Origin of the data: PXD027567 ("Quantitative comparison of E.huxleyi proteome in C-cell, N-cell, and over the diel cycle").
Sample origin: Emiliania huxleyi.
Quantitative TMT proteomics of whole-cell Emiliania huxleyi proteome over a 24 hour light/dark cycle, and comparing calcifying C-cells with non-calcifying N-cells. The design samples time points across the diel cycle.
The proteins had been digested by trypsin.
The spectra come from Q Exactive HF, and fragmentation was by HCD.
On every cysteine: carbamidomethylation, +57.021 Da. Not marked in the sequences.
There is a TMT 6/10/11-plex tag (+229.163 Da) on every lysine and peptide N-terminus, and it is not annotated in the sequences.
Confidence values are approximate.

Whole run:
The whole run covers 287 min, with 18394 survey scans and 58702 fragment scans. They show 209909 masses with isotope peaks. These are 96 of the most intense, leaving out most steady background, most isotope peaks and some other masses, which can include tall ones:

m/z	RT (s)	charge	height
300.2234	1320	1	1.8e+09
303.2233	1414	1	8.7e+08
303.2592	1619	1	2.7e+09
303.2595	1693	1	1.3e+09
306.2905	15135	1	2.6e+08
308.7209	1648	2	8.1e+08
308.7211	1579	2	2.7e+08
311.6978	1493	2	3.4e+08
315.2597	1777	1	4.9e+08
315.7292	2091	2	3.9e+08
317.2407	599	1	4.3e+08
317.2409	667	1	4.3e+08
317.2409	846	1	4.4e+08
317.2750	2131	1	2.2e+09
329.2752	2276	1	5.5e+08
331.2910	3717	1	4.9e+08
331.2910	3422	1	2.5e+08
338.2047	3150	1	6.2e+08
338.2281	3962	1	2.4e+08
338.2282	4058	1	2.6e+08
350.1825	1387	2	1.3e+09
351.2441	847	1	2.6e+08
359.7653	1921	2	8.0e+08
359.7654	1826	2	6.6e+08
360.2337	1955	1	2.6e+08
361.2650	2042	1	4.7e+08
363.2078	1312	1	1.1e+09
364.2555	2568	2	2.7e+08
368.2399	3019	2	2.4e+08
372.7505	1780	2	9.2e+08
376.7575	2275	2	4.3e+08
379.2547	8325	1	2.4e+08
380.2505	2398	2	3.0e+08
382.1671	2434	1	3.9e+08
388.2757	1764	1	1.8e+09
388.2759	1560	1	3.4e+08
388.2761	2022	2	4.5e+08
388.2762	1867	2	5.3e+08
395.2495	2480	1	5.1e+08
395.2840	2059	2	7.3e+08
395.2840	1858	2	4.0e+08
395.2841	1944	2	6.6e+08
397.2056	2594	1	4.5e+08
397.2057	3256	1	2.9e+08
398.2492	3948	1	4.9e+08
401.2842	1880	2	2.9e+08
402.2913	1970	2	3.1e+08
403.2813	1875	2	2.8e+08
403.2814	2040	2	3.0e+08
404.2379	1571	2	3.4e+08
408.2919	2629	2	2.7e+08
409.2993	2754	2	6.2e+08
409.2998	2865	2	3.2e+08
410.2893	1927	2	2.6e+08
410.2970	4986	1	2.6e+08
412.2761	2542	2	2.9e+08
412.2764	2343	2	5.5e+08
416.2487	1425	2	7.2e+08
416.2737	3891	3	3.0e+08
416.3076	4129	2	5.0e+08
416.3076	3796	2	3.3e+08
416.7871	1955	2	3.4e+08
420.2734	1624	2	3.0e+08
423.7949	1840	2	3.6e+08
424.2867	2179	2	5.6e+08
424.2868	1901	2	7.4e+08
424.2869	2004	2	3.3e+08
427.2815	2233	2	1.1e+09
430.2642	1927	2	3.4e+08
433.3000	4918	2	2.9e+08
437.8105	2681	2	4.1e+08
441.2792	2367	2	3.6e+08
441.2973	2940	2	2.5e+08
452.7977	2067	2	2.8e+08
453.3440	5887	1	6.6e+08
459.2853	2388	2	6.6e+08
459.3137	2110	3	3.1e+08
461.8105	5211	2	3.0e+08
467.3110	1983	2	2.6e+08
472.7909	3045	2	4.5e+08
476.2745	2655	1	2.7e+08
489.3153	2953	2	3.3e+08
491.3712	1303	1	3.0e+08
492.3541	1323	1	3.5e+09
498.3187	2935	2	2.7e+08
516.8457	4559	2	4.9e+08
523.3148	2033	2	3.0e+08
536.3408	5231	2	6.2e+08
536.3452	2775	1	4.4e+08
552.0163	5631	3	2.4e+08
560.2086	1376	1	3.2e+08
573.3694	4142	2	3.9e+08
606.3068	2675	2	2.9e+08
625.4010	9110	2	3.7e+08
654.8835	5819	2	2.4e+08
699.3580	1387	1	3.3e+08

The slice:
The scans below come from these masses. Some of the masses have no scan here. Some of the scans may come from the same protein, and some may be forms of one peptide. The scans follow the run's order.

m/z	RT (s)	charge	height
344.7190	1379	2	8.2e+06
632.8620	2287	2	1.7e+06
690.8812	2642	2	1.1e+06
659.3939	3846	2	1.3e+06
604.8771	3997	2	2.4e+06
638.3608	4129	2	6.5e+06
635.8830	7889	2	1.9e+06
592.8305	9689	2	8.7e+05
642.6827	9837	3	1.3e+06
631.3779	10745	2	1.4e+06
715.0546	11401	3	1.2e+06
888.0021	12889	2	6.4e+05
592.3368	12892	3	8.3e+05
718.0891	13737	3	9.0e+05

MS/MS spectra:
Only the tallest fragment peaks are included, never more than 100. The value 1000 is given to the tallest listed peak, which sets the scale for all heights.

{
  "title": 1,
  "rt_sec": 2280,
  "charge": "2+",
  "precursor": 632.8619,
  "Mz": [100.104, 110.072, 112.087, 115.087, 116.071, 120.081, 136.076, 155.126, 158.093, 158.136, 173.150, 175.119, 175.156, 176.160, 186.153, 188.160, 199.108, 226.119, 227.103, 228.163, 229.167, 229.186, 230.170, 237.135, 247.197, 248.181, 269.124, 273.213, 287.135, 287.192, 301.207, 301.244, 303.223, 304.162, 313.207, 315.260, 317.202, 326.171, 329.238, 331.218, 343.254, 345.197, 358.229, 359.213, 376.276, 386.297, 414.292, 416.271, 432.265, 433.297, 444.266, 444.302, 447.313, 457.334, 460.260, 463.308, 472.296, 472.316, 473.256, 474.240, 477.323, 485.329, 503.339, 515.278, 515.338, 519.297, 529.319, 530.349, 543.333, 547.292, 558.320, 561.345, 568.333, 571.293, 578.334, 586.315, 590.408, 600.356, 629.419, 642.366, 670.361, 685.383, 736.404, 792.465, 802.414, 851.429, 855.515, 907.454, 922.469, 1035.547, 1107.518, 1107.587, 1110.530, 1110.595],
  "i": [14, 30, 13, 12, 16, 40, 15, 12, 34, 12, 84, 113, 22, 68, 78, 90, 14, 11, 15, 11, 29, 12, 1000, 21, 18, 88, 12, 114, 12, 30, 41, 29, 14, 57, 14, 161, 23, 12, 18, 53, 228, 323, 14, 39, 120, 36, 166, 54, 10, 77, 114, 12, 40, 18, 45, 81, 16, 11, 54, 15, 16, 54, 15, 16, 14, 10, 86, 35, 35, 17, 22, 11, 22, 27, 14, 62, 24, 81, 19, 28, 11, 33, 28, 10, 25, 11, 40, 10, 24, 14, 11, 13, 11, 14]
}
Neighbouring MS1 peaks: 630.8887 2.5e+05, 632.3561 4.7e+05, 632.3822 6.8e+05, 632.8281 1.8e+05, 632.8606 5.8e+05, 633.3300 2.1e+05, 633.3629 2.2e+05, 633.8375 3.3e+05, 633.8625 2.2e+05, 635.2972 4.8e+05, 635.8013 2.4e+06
ID: LADSSEGK - 98%
Peak assignments: 230.170 [tag ion] | 315.260 [a1] | 343.254 [b1] | 376.276 [y1] | 386.297 [a2] | 414.292 [b2] | 416.271 [y2-NH3] | 433.297 [y2] | 529.319 [b3] | 736.404 [y5] | 851.429 [y6] | 922.469 [y7]

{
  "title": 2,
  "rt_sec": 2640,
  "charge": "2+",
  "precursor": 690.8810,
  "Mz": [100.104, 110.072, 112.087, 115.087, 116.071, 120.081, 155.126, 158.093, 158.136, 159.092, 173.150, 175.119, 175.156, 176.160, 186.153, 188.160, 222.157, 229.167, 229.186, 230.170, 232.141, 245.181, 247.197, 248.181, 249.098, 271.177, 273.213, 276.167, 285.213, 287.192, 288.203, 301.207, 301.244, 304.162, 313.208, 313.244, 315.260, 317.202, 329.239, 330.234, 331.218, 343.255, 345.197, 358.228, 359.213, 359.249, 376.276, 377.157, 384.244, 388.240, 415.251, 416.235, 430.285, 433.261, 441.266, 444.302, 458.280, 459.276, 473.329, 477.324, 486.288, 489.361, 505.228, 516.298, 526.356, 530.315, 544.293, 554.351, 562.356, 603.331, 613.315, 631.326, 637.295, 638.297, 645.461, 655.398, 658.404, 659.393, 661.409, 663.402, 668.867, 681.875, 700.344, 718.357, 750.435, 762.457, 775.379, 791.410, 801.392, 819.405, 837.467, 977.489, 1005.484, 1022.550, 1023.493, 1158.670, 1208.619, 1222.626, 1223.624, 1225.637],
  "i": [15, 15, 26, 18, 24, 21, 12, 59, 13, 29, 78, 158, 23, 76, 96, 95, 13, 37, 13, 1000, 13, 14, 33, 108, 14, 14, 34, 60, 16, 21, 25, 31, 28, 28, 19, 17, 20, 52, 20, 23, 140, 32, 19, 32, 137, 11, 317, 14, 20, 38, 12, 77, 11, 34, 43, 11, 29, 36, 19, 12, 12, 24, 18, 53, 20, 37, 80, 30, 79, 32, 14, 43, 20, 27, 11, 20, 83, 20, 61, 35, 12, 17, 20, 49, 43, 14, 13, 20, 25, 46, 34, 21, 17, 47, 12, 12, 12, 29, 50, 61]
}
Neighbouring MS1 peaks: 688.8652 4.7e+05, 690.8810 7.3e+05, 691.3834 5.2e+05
ID: EGQSSTWK - 99%
Peak assignments: 159.092 [immonium W] | 230.170 [tag ion] | 331.218 [a1] | 359.213 [b1] | 359.249 [y1-NH3] | 376.276 [y1] | 388.240 [a2] | 416.235 [b2] | 516.298 [a3] | 544.293 [b3] | 562.356 [y2] | 603.331 [a4] | 613.315 [b4-H2O] | 631.326 [b4] | 663.402 [y3] | 681.875 [parent-H2O^2] | 700.344 [b5-H2O] | 718.357 [b5] | 750.435 [y4] | 791.410 [a6] | 801.392 [b6-H2O] | 819.405 [b6] | 837.467 [y5] | 977.489 [a7] | 1005.484 [b7] | 1022.550 [y7]

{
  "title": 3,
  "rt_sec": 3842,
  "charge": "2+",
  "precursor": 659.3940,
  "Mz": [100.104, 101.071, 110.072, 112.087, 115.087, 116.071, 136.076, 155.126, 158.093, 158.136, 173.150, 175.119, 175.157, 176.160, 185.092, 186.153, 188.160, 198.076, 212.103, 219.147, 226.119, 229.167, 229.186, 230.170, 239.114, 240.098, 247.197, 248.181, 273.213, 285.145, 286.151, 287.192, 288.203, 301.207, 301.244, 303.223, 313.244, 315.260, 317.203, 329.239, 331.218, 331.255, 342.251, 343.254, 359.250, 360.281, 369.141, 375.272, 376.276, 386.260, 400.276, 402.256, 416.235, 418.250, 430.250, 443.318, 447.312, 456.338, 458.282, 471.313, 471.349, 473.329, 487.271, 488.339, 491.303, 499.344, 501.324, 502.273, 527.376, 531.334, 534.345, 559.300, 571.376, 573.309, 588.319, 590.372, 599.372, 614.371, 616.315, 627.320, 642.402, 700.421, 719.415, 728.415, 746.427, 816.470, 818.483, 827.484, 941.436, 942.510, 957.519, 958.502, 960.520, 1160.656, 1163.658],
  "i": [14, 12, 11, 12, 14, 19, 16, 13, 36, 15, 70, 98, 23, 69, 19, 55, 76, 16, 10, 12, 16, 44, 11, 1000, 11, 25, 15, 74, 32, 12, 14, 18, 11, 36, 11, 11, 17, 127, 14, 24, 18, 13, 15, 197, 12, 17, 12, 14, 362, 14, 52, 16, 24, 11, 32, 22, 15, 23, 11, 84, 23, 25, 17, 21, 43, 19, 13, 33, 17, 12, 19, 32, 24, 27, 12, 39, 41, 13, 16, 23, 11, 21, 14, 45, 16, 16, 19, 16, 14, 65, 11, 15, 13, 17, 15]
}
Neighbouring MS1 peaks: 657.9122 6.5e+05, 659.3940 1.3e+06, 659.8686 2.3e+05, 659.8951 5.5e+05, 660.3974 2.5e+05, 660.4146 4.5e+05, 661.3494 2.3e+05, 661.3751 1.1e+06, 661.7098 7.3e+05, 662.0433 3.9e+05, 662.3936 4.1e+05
ID: LQQEVDK - 99%
Peak assignments: 101.071 [immonium Q] | 230.170 [tag ion] | 315.260 [a1] | 343.254 [b1] | 359.250 [y1-NH3] | 376.276 [y1] | 443.318 [a2] | 471.313 [b2] | 491.303 [y2] | 571.376 [a3] | 590.372 [y3] | 599.372 [b3] | 700.421 [a4] | 719.415 [y4] | 728.415 [b4] | 827.484 [b5] | 942.510 [b6] | 957.519 [y6-H2O] | 958.502 [y6-NH3]

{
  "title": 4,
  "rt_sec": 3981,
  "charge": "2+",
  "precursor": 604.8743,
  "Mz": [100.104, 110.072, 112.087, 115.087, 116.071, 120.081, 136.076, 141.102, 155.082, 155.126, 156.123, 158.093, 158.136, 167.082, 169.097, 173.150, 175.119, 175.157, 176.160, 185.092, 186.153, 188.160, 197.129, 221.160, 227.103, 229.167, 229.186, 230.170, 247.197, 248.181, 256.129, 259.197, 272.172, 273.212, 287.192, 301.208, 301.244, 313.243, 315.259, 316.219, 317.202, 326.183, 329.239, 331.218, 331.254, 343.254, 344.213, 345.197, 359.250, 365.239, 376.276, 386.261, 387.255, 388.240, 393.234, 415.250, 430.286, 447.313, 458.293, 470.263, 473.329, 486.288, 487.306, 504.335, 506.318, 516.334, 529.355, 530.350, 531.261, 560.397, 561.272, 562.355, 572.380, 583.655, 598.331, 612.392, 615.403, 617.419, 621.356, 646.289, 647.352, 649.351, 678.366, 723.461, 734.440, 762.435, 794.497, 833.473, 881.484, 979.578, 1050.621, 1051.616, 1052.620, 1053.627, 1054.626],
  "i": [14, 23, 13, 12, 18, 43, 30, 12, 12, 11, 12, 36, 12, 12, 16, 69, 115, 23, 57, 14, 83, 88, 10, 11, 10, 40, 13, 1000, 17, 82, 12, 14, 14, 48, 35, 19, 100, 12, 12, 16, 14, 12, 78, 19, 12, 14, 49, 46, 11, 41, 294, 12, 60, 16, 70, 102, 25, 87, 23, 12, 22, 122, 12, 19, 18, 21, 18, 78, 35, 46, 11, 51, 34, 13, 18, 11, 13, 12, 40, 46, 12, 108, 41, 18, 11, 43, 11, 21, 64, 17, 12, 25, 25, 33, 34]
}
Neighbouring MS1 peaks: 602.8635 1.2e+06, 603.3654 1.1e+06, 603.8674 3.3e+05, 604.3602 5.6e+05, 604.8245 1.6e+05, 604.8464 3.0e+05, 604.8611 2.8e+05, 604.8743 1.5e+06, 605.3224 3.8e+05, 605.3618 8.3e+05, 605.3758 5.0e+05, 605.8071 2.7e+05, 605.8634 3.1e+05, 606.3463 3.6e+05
ID: GGAAYLAK - 99%
Peak assignments: 136.076 [immonium Y] | 230.170 [tag ion] | 259.197 [a1] | 287.192 [b1] | 316.219 [a2] | 344.213 [b2] | 359.250 [y1-NH3] | 376.276 [y1] | 387.255 [a3] | 415.250 [b3] | 430.286 [y2-NH3] | 447.313 [y2] | 458.293 [a4] | 486.288 [b4] | 560.397 [y3] | 621.356 [a5] | 649.351 [b5] | 723.461 [y4] | 734.440 [a6] | 762.435 [b6] | 794.497 [y5] | 833.473 [b7]

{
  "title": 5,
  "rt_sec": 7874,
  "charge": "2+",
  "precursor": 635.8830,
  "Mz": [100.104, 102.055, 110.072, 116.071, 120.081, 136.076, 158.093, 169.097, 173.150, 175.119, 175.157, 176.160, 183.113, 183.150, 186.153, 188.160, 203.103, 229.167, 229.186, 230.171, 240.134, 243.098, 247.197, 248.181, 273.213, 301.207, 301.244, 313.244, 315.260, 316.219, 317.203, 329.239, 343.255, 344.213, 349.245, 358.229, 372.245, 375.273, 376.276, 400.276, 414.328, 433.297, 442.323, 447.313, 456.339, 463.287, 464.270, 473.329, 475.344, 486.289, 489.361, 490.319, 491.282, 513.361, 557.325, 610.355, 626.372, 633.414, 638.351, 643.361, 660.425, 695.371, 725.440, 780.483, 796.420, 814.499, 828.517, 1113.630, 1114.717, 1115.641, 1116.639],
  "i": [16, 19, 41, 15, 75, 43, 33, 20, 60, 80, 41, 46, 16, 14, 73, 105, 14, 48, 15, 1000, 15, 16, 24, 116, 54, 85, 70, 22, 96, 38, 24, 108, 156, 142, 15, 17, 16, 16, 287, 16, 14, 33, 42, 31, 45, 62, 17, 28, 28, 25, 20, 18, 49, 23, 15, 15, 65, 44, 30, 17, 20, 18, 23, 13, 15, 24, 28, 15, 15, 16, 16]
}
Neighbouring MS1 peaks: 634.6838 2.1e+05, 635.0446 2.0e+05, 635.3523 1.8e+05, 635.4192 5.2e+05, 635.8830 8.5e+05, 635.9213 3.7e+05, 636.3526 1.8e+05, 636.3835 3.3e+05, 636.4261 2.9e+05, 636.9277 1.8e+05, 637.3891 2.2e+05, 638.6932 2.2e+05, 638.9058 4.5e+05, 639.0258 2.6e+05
ID: NFFGTVK - 99%
Peak assignments: 120.081 [immonium F] | 230.171 [tag ion] | 316.219 [a1] | 344.213 [b1] | 376.276 [y1] | 463.287 [a2] | 475.344 [y2] | 491.282 [b2] | 610.355 [a3] | 633.414 [y4] | 638.351 [b3] | 695.371 [b4] | 780.483 [y5] | 796.420 [b5]

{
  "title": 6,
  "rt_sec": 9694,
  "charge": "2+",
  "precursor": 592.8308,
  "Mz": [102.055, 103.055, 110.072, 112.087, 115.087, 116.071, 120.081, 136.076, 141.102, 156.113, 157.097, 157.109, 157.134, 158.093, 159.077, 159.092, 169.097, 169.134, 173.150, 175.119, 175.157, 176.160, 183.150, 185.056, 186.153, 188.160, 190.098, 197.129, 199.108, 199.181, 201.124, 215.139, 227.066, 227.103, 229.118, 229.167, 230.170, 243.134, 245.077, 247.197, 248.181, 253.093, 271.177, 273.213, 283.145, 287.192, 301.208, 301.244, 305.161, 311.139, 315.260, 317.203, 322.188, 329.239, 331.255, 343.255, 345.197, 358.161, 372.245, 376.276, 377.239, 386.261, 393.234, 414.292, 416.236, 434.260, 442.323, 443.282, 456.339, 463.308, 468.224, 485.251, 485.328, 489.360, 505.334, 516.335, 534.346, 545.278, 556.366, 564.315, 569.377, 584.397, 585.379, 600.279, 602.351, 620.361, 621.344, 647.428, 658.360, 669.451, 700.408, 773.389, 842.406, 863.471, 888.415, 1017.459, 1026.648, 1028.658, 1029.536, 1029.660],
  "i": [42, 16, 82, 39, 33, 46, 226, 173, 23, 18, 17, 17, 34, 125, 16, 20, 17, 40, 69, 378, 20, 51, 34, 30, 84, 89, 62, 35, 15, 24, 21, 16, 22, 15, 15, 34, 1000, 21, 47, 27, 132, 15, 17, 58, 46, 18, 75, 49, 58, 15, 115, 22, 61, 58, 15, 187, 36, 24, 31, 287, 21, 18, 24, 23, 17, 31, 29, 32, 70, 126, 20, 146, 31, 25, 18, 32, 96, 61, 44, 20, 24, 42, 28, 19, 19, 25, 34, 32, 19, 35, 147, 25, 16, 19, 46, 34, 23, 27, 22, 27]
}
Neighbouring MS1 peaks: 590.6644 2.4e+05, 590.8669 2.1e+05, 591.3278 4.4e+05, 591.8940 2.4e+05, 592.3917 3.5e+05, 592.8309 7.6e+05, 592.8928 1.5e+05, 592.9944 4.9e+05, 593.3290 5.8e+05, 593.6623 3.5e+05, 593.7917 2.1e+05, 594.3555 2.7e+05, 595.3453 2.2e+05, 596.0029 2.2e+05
ID: IIEDYFR - 99%
Peak assignments: 102.055 [immonium E] | 112.087 [immonium R-NH3] | 120.081 [immonium F] | 136.076 [immonium Y] | 157.109 [y1-H2O] | 158.093 [y1-NH3] | 175.119 [y1] | 230.170 [tag ion] | 305.161 [y2-NH3] | 315.260 [a1] | 322.188 [y2] | 343.255 [b1] | 358.161 [int IED] | 456.339 [b2] | 468.224 [y3-NH3] | 485.251 [y3] | 585.379 [b3] | 600.279 [y4] | 700.408 [b4] | 842.406 [y6] | 863.471 [b5]

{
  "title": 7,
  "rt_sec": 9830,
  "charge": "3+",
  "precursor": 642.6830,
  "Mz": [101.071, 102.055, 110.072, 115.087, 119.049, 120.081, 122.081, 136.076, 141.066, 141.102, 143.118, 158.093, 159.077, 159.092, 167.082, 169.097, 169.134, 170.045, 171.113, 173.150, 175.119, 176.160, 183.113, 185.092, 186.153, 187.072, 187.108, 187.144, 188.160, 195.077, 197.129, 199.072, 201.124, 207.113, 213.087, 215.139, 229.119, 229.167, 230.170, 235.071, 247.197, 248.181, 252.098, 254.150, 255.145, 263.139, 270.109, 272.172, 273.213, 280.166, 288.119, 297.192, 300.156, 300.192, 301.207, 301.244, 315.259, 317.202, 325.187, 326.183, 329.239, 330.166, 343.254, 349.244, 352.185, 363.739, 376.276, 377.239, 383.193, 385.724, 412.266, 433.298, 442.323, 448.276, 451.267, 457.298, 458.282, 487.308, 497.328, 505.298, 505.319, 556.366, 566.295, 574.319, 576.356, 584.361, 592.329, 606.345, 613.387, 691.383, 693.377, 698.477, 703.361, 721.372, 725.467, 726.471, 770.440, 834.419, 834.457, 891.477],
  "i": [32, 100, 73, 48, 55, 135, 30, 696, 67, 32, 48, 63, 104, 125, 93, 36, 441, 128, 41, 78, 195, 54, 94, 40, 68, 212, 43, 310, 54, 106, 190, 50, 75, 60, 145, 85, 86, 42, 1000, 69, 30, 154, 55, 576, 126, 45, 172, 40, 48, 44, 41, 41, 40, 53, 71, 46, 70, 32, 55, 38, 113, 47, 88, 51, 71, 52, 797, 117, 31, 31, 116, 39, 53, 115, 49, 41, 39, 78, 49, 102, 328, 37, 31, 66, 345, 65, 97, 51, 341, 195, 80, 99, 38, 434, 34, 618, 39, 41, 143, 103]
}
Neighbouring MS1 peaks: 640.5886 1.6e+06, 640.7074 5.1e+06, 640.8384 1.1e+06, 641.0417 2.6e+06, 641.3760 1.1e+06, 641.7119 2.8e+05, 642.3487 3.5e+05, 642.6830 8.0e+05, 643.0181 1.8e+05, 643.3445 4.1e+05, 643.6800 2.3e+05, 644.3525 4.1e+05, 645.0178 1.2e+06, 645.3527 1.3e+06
ID: FAGSELGETLDAEK picked at isotope +1 - 99%
Peak assignments: 102.055 [immonium E] | 120.081 [immonium F] | 230.170 [tag ion] | 270.109 [int GET-H2O] | 280.166 [y3-NH3^2] | 288.119 [int GET] | 300.156 [int ELG] | 330.166 [int SEL] | 349.244 [a1] | 376.276 [y1] | 377.239 [b1] | 448.276 [b2] | 487.308 [y2-H2O] | 505.298 [b3] | 505.319 [y2] | 574.319 [b4-H2O] | 576.356 [y3] | 592.329 [b4] | 691.383 [y4] | 693.377 [a5] | 703.361 [b5-H2O] | 721.372 [b5] | 834.457 [b6] | 891.477 [b7]

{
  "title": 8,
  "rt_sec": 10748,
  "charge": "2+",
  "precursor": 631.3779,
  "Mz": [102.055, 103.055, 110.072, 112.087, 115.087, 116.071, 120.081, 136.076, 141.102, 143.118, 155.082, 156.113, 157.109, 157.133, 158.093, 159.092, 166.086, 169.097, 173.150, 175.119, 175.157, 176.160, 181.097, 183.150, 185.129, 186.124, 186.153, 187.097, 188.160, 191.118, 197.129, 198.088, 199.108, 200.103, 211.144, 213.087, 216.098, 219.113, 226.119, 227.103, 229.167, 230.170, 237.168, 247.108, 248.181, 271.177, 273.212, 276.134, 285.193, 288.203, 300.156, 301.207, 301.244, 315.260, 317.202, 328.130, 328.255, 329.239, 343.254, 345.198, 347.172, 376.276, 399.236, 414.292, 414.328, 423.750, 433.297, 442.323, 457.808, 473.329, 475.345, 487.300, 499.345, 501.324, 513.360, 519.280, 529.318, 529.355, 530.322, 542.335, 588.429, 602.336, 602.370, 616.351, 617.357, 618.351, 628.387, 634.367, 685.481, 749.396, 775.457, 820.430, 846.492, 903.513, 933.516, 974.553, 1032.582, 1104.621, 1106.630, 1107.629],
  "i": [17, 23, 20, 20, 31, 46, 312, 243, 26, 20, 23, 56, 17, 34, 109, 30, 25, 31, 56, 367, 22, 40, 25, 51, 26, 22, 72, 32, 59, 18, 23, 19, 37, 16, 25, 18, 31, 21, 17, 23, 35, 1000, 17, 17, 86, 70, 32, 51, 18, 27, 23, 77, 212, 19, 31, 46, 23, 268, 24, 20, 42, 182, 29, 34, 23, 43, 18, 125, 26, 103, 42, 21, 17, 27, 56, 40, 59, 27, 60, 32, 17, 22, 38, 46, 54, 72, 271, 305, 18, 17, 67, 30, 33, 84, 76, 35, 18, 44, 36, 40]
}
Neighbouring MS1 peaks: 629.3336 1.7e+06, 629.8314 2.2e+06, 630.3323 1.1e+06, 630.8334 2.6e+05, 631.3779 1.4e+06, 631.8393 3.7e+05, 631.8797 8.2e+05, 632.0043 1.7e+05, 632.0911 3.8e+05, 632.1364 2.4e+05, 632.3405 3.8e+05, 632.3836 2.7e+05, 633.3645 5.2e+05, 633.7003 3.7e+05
ID: VLADFAGAIR - 99%
Peak assignments: 112.087 [immonium R-NH3] | 120.081 [immonium F] | 157.109 [y1-H2O] | 158.093 [y1-NH3] | 175.119 [y1] | 200.103 [int AGA] | 230.170 [tag ion] | 271.177 [y2-NH3] | 276.134 [int FAG] | 288.203 [y2] | 300.156 [int LAD] | 301.244 [a1] | 329.239 [b1] | 347.172 [int FAGA] | 399.236 [y4-NH3] | 414.328 [a2] | 442.323 [b2] | 487.300 [y5] | 513.360 [b3] | 628.387 [b4] | 634.367 [y6] | 749.396 [y7] | 775.457 [b5] | 820.430 [y8] | 846.492 [b6] | 903.513 [b7] | 933.516 [y9] | 974.553 [b8]

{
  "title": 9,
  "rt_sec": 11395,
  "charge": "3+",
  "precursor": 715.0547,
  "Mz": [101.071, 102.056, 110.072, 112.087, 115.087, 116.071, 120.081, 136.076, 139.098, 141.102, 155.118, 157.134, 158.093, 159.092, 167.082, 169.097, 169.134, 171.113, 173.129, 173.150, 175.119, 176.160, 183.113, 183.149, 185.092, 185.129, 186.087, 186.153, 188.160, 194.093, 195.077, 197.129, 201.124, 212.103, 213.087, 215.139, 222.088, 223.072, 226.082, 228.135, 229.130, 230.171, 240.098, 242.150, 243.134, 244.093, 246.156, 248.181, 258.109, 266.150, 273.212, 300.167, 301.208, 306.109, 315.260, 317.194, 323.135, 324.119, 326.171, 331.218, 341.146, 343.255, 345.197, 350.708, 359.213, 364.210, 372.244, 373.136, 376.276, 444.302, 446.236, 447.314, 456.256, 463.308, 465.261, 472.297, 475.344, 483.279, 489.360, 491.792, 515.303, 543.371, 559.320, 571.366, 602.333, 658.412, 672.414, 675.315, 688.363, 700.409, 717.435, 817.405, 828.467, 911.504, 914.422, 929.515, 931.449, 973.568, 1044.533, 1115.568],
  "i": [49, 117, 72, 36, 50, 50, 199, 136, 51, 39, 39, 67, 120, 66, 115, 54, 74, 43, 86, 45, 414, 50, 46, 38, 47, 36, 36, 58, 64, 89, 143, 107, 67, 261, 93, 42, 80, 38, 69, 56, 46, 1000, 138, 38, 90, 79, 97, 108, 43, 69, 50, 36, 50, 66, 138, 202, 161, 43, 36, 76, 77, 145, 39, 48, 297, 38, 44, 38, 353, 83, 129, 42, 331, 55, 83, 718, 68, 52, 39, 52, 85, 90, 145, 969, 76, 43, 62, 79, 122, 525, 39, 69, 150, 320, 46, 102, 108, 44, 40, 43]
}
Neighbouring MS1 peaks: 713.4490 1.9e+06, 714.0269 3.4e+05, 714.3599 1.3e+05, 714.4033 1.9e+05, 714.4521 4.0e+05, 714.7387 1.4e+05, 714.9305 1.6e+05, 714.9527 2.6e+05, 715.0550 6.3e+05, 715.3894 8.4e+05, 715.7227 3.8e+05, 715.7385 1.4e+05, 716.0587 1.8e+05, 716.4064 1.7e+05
ID: ELVEQTVALNEELEAAR - 99%
Peak assignments: 101.071 [immonium Q] | 102.056 [immonium E] | 112.087 [immonium R-NH3] | 157.134 [int AL-CO] | 158.093 [y1-NH3] | 171.113 [int VA] | 173.129 [int TV-CO] | 175.119 [y1] | 183.113 [int TV-H2O] | 185.129 [int AL] | 201.124 [int TV] | 215.139 [int EL-CO] | 226.082 [int NE-H2O] | 228.135 [int LN] | 229.130 [y2-NH3] | 230.171 [tag ion] | 240.098 [int EQ-H2O] | 243.134 [int EL] | 244.093 [int NE] | 246.156 [y2] | 258.109 [int EQ] | 300.167 [y3-NH3] | 317.194 [y3] | 331.218 [a1] | 359.213 [b1] | 373.136 [int NEE] | 444.302 [a2] | 446.236 [y4] | 472.297 [b2] | 543.371 [a3] | 559.320 [y5] | 571.366 [b3] | 672.414 [a4] | 688.363 [y6] | 700.409 [b4] | 817.405 [y7] | 828.467 [b5] | 911.504 [b6-H2O] | 914.422 [y8-NH3] | 929.515 [b6] | 931.449 [y8] | 1044.533 [y9] | 1115.568 [y10]

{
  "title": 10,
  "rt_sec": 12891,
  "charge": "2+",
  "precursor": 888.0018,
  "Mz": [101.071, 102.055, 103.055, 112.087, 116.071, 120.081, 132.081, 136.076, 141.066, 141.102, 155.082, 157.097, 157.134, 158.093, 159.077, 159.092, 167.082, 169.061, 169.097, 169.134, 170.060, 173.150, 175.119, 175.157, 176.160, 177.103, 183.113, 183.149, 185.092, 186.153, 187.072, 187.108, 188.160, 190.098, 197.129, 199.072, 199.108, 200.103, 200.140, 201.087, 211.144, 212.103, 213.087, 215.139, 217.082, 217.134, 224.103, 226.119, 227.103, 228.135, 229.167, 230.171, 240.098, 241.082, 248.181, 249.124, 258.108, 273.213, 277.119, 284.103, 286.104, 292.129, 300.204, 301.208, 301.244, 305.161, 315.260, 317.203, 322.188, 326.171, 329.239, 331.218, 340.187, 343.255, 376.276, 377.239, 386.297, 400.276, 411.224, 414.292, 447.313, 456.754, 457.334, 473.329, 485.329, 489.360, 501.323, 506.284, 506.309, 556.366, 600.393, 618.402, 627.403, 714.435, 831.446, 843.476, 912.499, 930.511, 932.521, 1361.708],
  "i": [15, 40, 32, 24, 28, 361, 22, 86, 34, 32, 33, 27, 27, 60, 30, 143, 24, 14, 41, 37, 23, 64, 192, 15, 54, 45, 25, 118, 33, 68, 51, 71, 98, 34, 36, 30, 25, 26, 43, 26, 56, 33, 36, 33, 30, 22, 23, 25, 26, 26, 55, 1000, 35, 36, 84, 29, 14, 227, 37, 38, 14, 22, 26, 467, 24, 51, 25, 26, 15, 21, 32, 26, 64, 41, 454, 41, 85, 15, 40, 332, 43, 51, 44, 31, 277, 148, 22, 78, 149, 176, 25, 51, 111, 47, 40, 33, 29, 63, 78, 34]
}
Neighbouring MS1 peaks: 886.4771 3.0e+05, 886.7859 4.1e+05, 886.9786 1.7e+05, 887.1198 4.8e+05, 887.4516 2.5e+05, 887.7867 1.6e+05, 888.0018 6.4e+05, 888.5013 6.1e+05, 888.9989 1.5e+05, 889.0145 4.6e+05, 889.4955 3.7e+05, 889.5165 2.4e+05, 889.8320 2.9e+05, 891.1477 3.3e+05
ID: ALAAASESPIEALFR - 99%
Peak assignments: 102.055 [immonium E] | 112.087 [immonium R-NH3] | 120.081 [immonium F] | 158.093 [y1-NH3] | 175.119 [y1] | 230.171 [tag ion] | 273.213 [a1] | 301.208 [b1] | 305.161 [y2-NH3] | 322.188 [y2] | 340.187 [int PIE] | 386.297 [a2] | 411.224 [int PIEA] | 414.292 [b2] | 457.334 [a3] | 485.329 [b3] | 506.309 [y4] | 556.366 [b4] | 627.403 [b5] | 714.435 [b6] | 843.476 [b7] | 912.499 [b8-H2O] | 930.511 [b8] | 932.521 [y8] | 1361.708 [y13]

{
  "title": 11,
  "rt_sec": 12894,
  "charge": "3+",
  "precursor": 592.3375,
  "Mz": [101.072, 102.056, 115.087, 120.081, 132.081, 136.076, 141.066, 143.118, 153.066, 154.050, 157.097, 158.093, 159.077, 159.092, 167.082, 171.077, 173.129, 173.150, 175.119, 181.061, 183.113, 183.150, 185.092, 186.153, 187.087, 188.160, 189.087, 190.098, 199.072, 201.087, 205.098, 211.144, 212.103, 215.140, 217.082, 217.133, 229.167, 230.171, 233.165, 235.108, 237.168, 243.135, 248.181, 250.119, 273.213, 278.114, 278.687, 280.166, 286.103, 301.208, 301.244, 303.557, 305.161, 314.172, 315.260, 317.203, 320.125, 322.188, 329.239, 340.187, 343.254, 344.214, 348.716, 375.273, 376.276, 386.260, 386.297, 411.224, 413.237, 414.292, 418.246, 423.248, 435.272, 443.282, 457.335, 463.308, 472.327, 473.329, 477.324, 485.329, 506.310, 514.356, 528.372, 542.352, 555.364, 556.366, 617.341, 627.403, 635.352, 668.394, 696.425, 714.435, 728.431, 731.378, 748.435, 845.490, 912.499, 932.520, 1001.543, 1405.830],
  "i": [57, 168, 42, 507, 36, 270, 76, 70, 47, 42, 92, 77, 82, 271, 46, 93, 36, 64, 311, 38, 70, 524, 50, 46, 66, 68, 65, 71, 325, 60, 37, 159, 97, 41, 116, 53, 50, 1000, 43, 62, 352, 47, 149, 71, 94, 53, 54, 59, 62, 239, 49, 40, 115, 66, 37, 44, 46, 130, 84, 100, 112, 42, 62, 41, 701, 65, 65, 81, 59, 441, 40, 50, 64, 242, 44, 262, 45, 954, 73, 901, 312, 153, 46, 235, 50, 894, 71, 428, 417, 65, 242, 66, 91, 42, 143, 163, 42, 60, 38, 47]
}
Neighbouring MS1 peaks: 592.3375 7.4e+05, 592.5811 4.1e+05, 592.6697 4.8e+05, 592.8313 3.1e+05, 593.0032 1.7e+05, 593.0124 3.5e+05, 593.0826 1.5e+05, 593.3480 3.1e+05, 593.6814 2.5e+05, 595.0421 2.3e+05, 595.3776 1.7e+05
The same neutral mass as scan 10, at another charge and at about the same time. The peaks in common include that scan's b3, b4, b5, b6, y1, y2, y4 and y8.
ID: ALAAASESPIEALFR - 99%
Peak assignments: 102.056 [immonium E] | 120.081 [immonium F] | 158.093 [y1-NH3] | 175.119 [y1] | 230.171 [tag ion] | 273.213 [a1] | 301.208 [b1] | 305.161 [y2-NH3] | 314.172 [int IEA] | 322.188 [y2] | 340.187 [int PIE] | 386.297 [a2] | 411.224 [int PIEA] | 414.292 [b2] | 418.246 [y3-NH3] | 423.248 [y7^2] | 435.272 [y3] | 457.335 [a3] | 485.329 [b3] | 506.310 [y4] | 528.372 [a4] | 556.366 [b4] | 617.341 [y5-H2O] | 627.403 [b5] | 635.352 [y5] | 696.425 [b6-H2O] | 714.435 [b6] | 748.435 [y6] | 845.490 [y7] | 912.499 [b8-H2O] | 932.520 [y8]

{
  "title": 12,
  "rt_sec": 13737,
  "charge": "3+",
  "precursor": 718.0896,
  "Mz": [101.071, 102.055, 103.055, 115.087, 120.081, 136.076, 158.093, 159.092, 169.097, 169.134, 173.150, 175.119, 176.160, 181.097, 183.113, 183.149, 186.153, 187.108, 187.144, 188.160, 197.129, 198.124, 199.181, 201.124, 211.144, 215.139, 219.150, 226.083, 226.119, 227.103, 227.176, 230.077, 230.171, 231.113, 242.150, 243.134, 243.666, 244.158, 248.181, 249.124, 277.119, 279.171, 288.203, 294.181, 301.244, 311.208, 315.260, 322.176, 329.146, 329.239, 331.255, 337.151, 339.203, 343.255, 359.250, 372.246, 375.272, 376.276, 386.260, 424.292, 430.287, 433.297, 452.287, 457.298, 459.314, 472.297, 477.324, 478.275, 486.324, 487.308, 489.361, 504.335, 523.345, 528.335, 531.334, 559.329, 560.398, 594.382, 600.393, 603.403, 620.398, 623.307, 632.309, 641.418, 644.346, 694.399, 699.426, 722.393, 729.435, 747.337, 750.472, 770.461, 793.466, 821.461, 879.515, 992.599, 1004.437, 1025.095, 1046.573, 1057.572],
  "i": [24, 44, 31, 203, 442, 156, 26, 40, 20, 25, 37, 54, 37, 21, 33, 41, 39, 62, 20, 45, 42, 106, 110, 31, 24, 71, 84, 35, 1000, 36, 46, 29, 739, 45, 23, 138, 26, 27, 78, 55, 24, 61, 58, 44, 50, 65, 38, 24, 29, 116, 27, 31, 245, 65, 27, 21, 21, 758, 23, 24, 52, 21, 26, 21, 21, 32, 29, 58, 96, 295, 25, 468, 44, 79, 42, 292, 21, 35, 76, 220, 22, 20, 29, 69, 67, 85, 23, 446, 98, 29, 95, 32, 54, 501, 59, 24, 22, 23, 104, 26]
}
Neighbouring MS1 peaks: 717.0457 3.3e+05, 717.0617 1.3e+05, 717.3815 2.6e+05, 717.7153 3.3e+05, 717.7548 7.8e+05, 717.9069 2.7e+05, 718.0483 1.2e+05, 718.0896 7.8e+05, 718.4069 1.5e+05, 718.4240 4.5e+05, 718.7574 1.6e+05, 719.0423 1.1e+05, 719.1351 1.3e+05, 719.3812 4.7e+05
ID: VTEYVPQIIEFVQK picked at isotope +1 - 99%
Peak assignments: 101.071 [immonium Q] | 102.055 [immonium E] | 120.081 [immonium F] | 136.076 [immonium Y] | 169.134 [int VP-CO] | 197.129 [int VP] | 198.124 [int PQ-CO] | 199.181 [int II-CO] | 215.139 [int IE-CO] | 226.119 [int PQ] | 227.176 [int II] | 230.171 [tag ion] | 242.150 [int QI] | 243.134 [int IE] | 244.158 [y2-NH3^2] | 249.124 [int EF-CO] | 277.119 [int EF] | 301.244 [a1] | 329.239 [b1] | 339.203 [int PQI] | 359.250 [y1-NH3] | 376.276 [y1] | 430.287 [b2] | 452.287 [int PQII] | 486.324 [y2-H2O] | 487.308 [y2-NH3] | 504.335 [y2] | 531.334 [a3] | 559.329 [b3] | 603.403 [y3] | 694.399 [a4] | 722.393 [b4] | 750.472 [y4] | 793.466 [a5] | 821.461 [b5] | 879.515 [y5] | 992.599 [y6] | 1046.573 [b7]

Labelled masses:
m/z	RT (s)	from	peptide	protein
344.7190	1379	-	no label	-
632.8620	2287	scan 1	LADSSEGK	cysteine--tRNA ligase (A0A7S3WHP8)
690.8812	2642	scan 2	EGQSSTWK	cysteine--tRNA ligase (A0A7S3WHP8)
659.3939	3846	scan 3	LQQEVDK	cysteine--tRNA ligase (A0A7S3WHP8)
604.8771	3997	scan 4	GGAAYLAK	cysteine--tRNA ligase (A0A7S3WHP8)
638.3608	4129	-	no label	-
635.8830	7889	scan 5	NFFGTVK	cysteine--tRNA ligase (A0A7S3WHP8)
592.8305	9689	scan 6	IIEDYFR	cysteine--tRNA ligase (A0A7S3WHP8)
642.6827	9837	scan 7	FAGSELGETLDAEK picked at isotope +1	cysteine--tRNA ligase (A0A7S3WHP8)
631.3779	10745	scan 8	VLADFAGAIR	cysteine--tRNA ligase (A0A7S3WHP8)
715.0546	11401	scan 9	ELVEQTVALNEELEAAR	cysteine--tRNA ligase (A0A7S3WHP8)
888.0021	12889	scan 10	ALAAASESPIEALFR	cysteine--tRNA ligase (A0A7S3WHP8)
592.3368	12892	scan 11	ALAAASESPIEALFR	cysteine--tRNA ligase (A0A7S3WHP8)
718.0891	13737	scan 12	VTEYVPQIIEFVQK picked at isotope +1	cysteine--tRNA ligase (A0A7S3WHP8)

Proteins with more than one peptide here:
- Scans 1, 2, 3, 4, 5, 6, 7, 8, 9, 10, 11 and 12: 11 peptides of cysteine--tRNA ligase (EHUX00137_LOCUS22997, A0A7S3WHP8). These scans cover residues 188-194, 332-348, 381-409, 448-461, 666-672, 838-847, 882-889, 922-928, 994-1001 and 1032-1039 of its 1049 residues.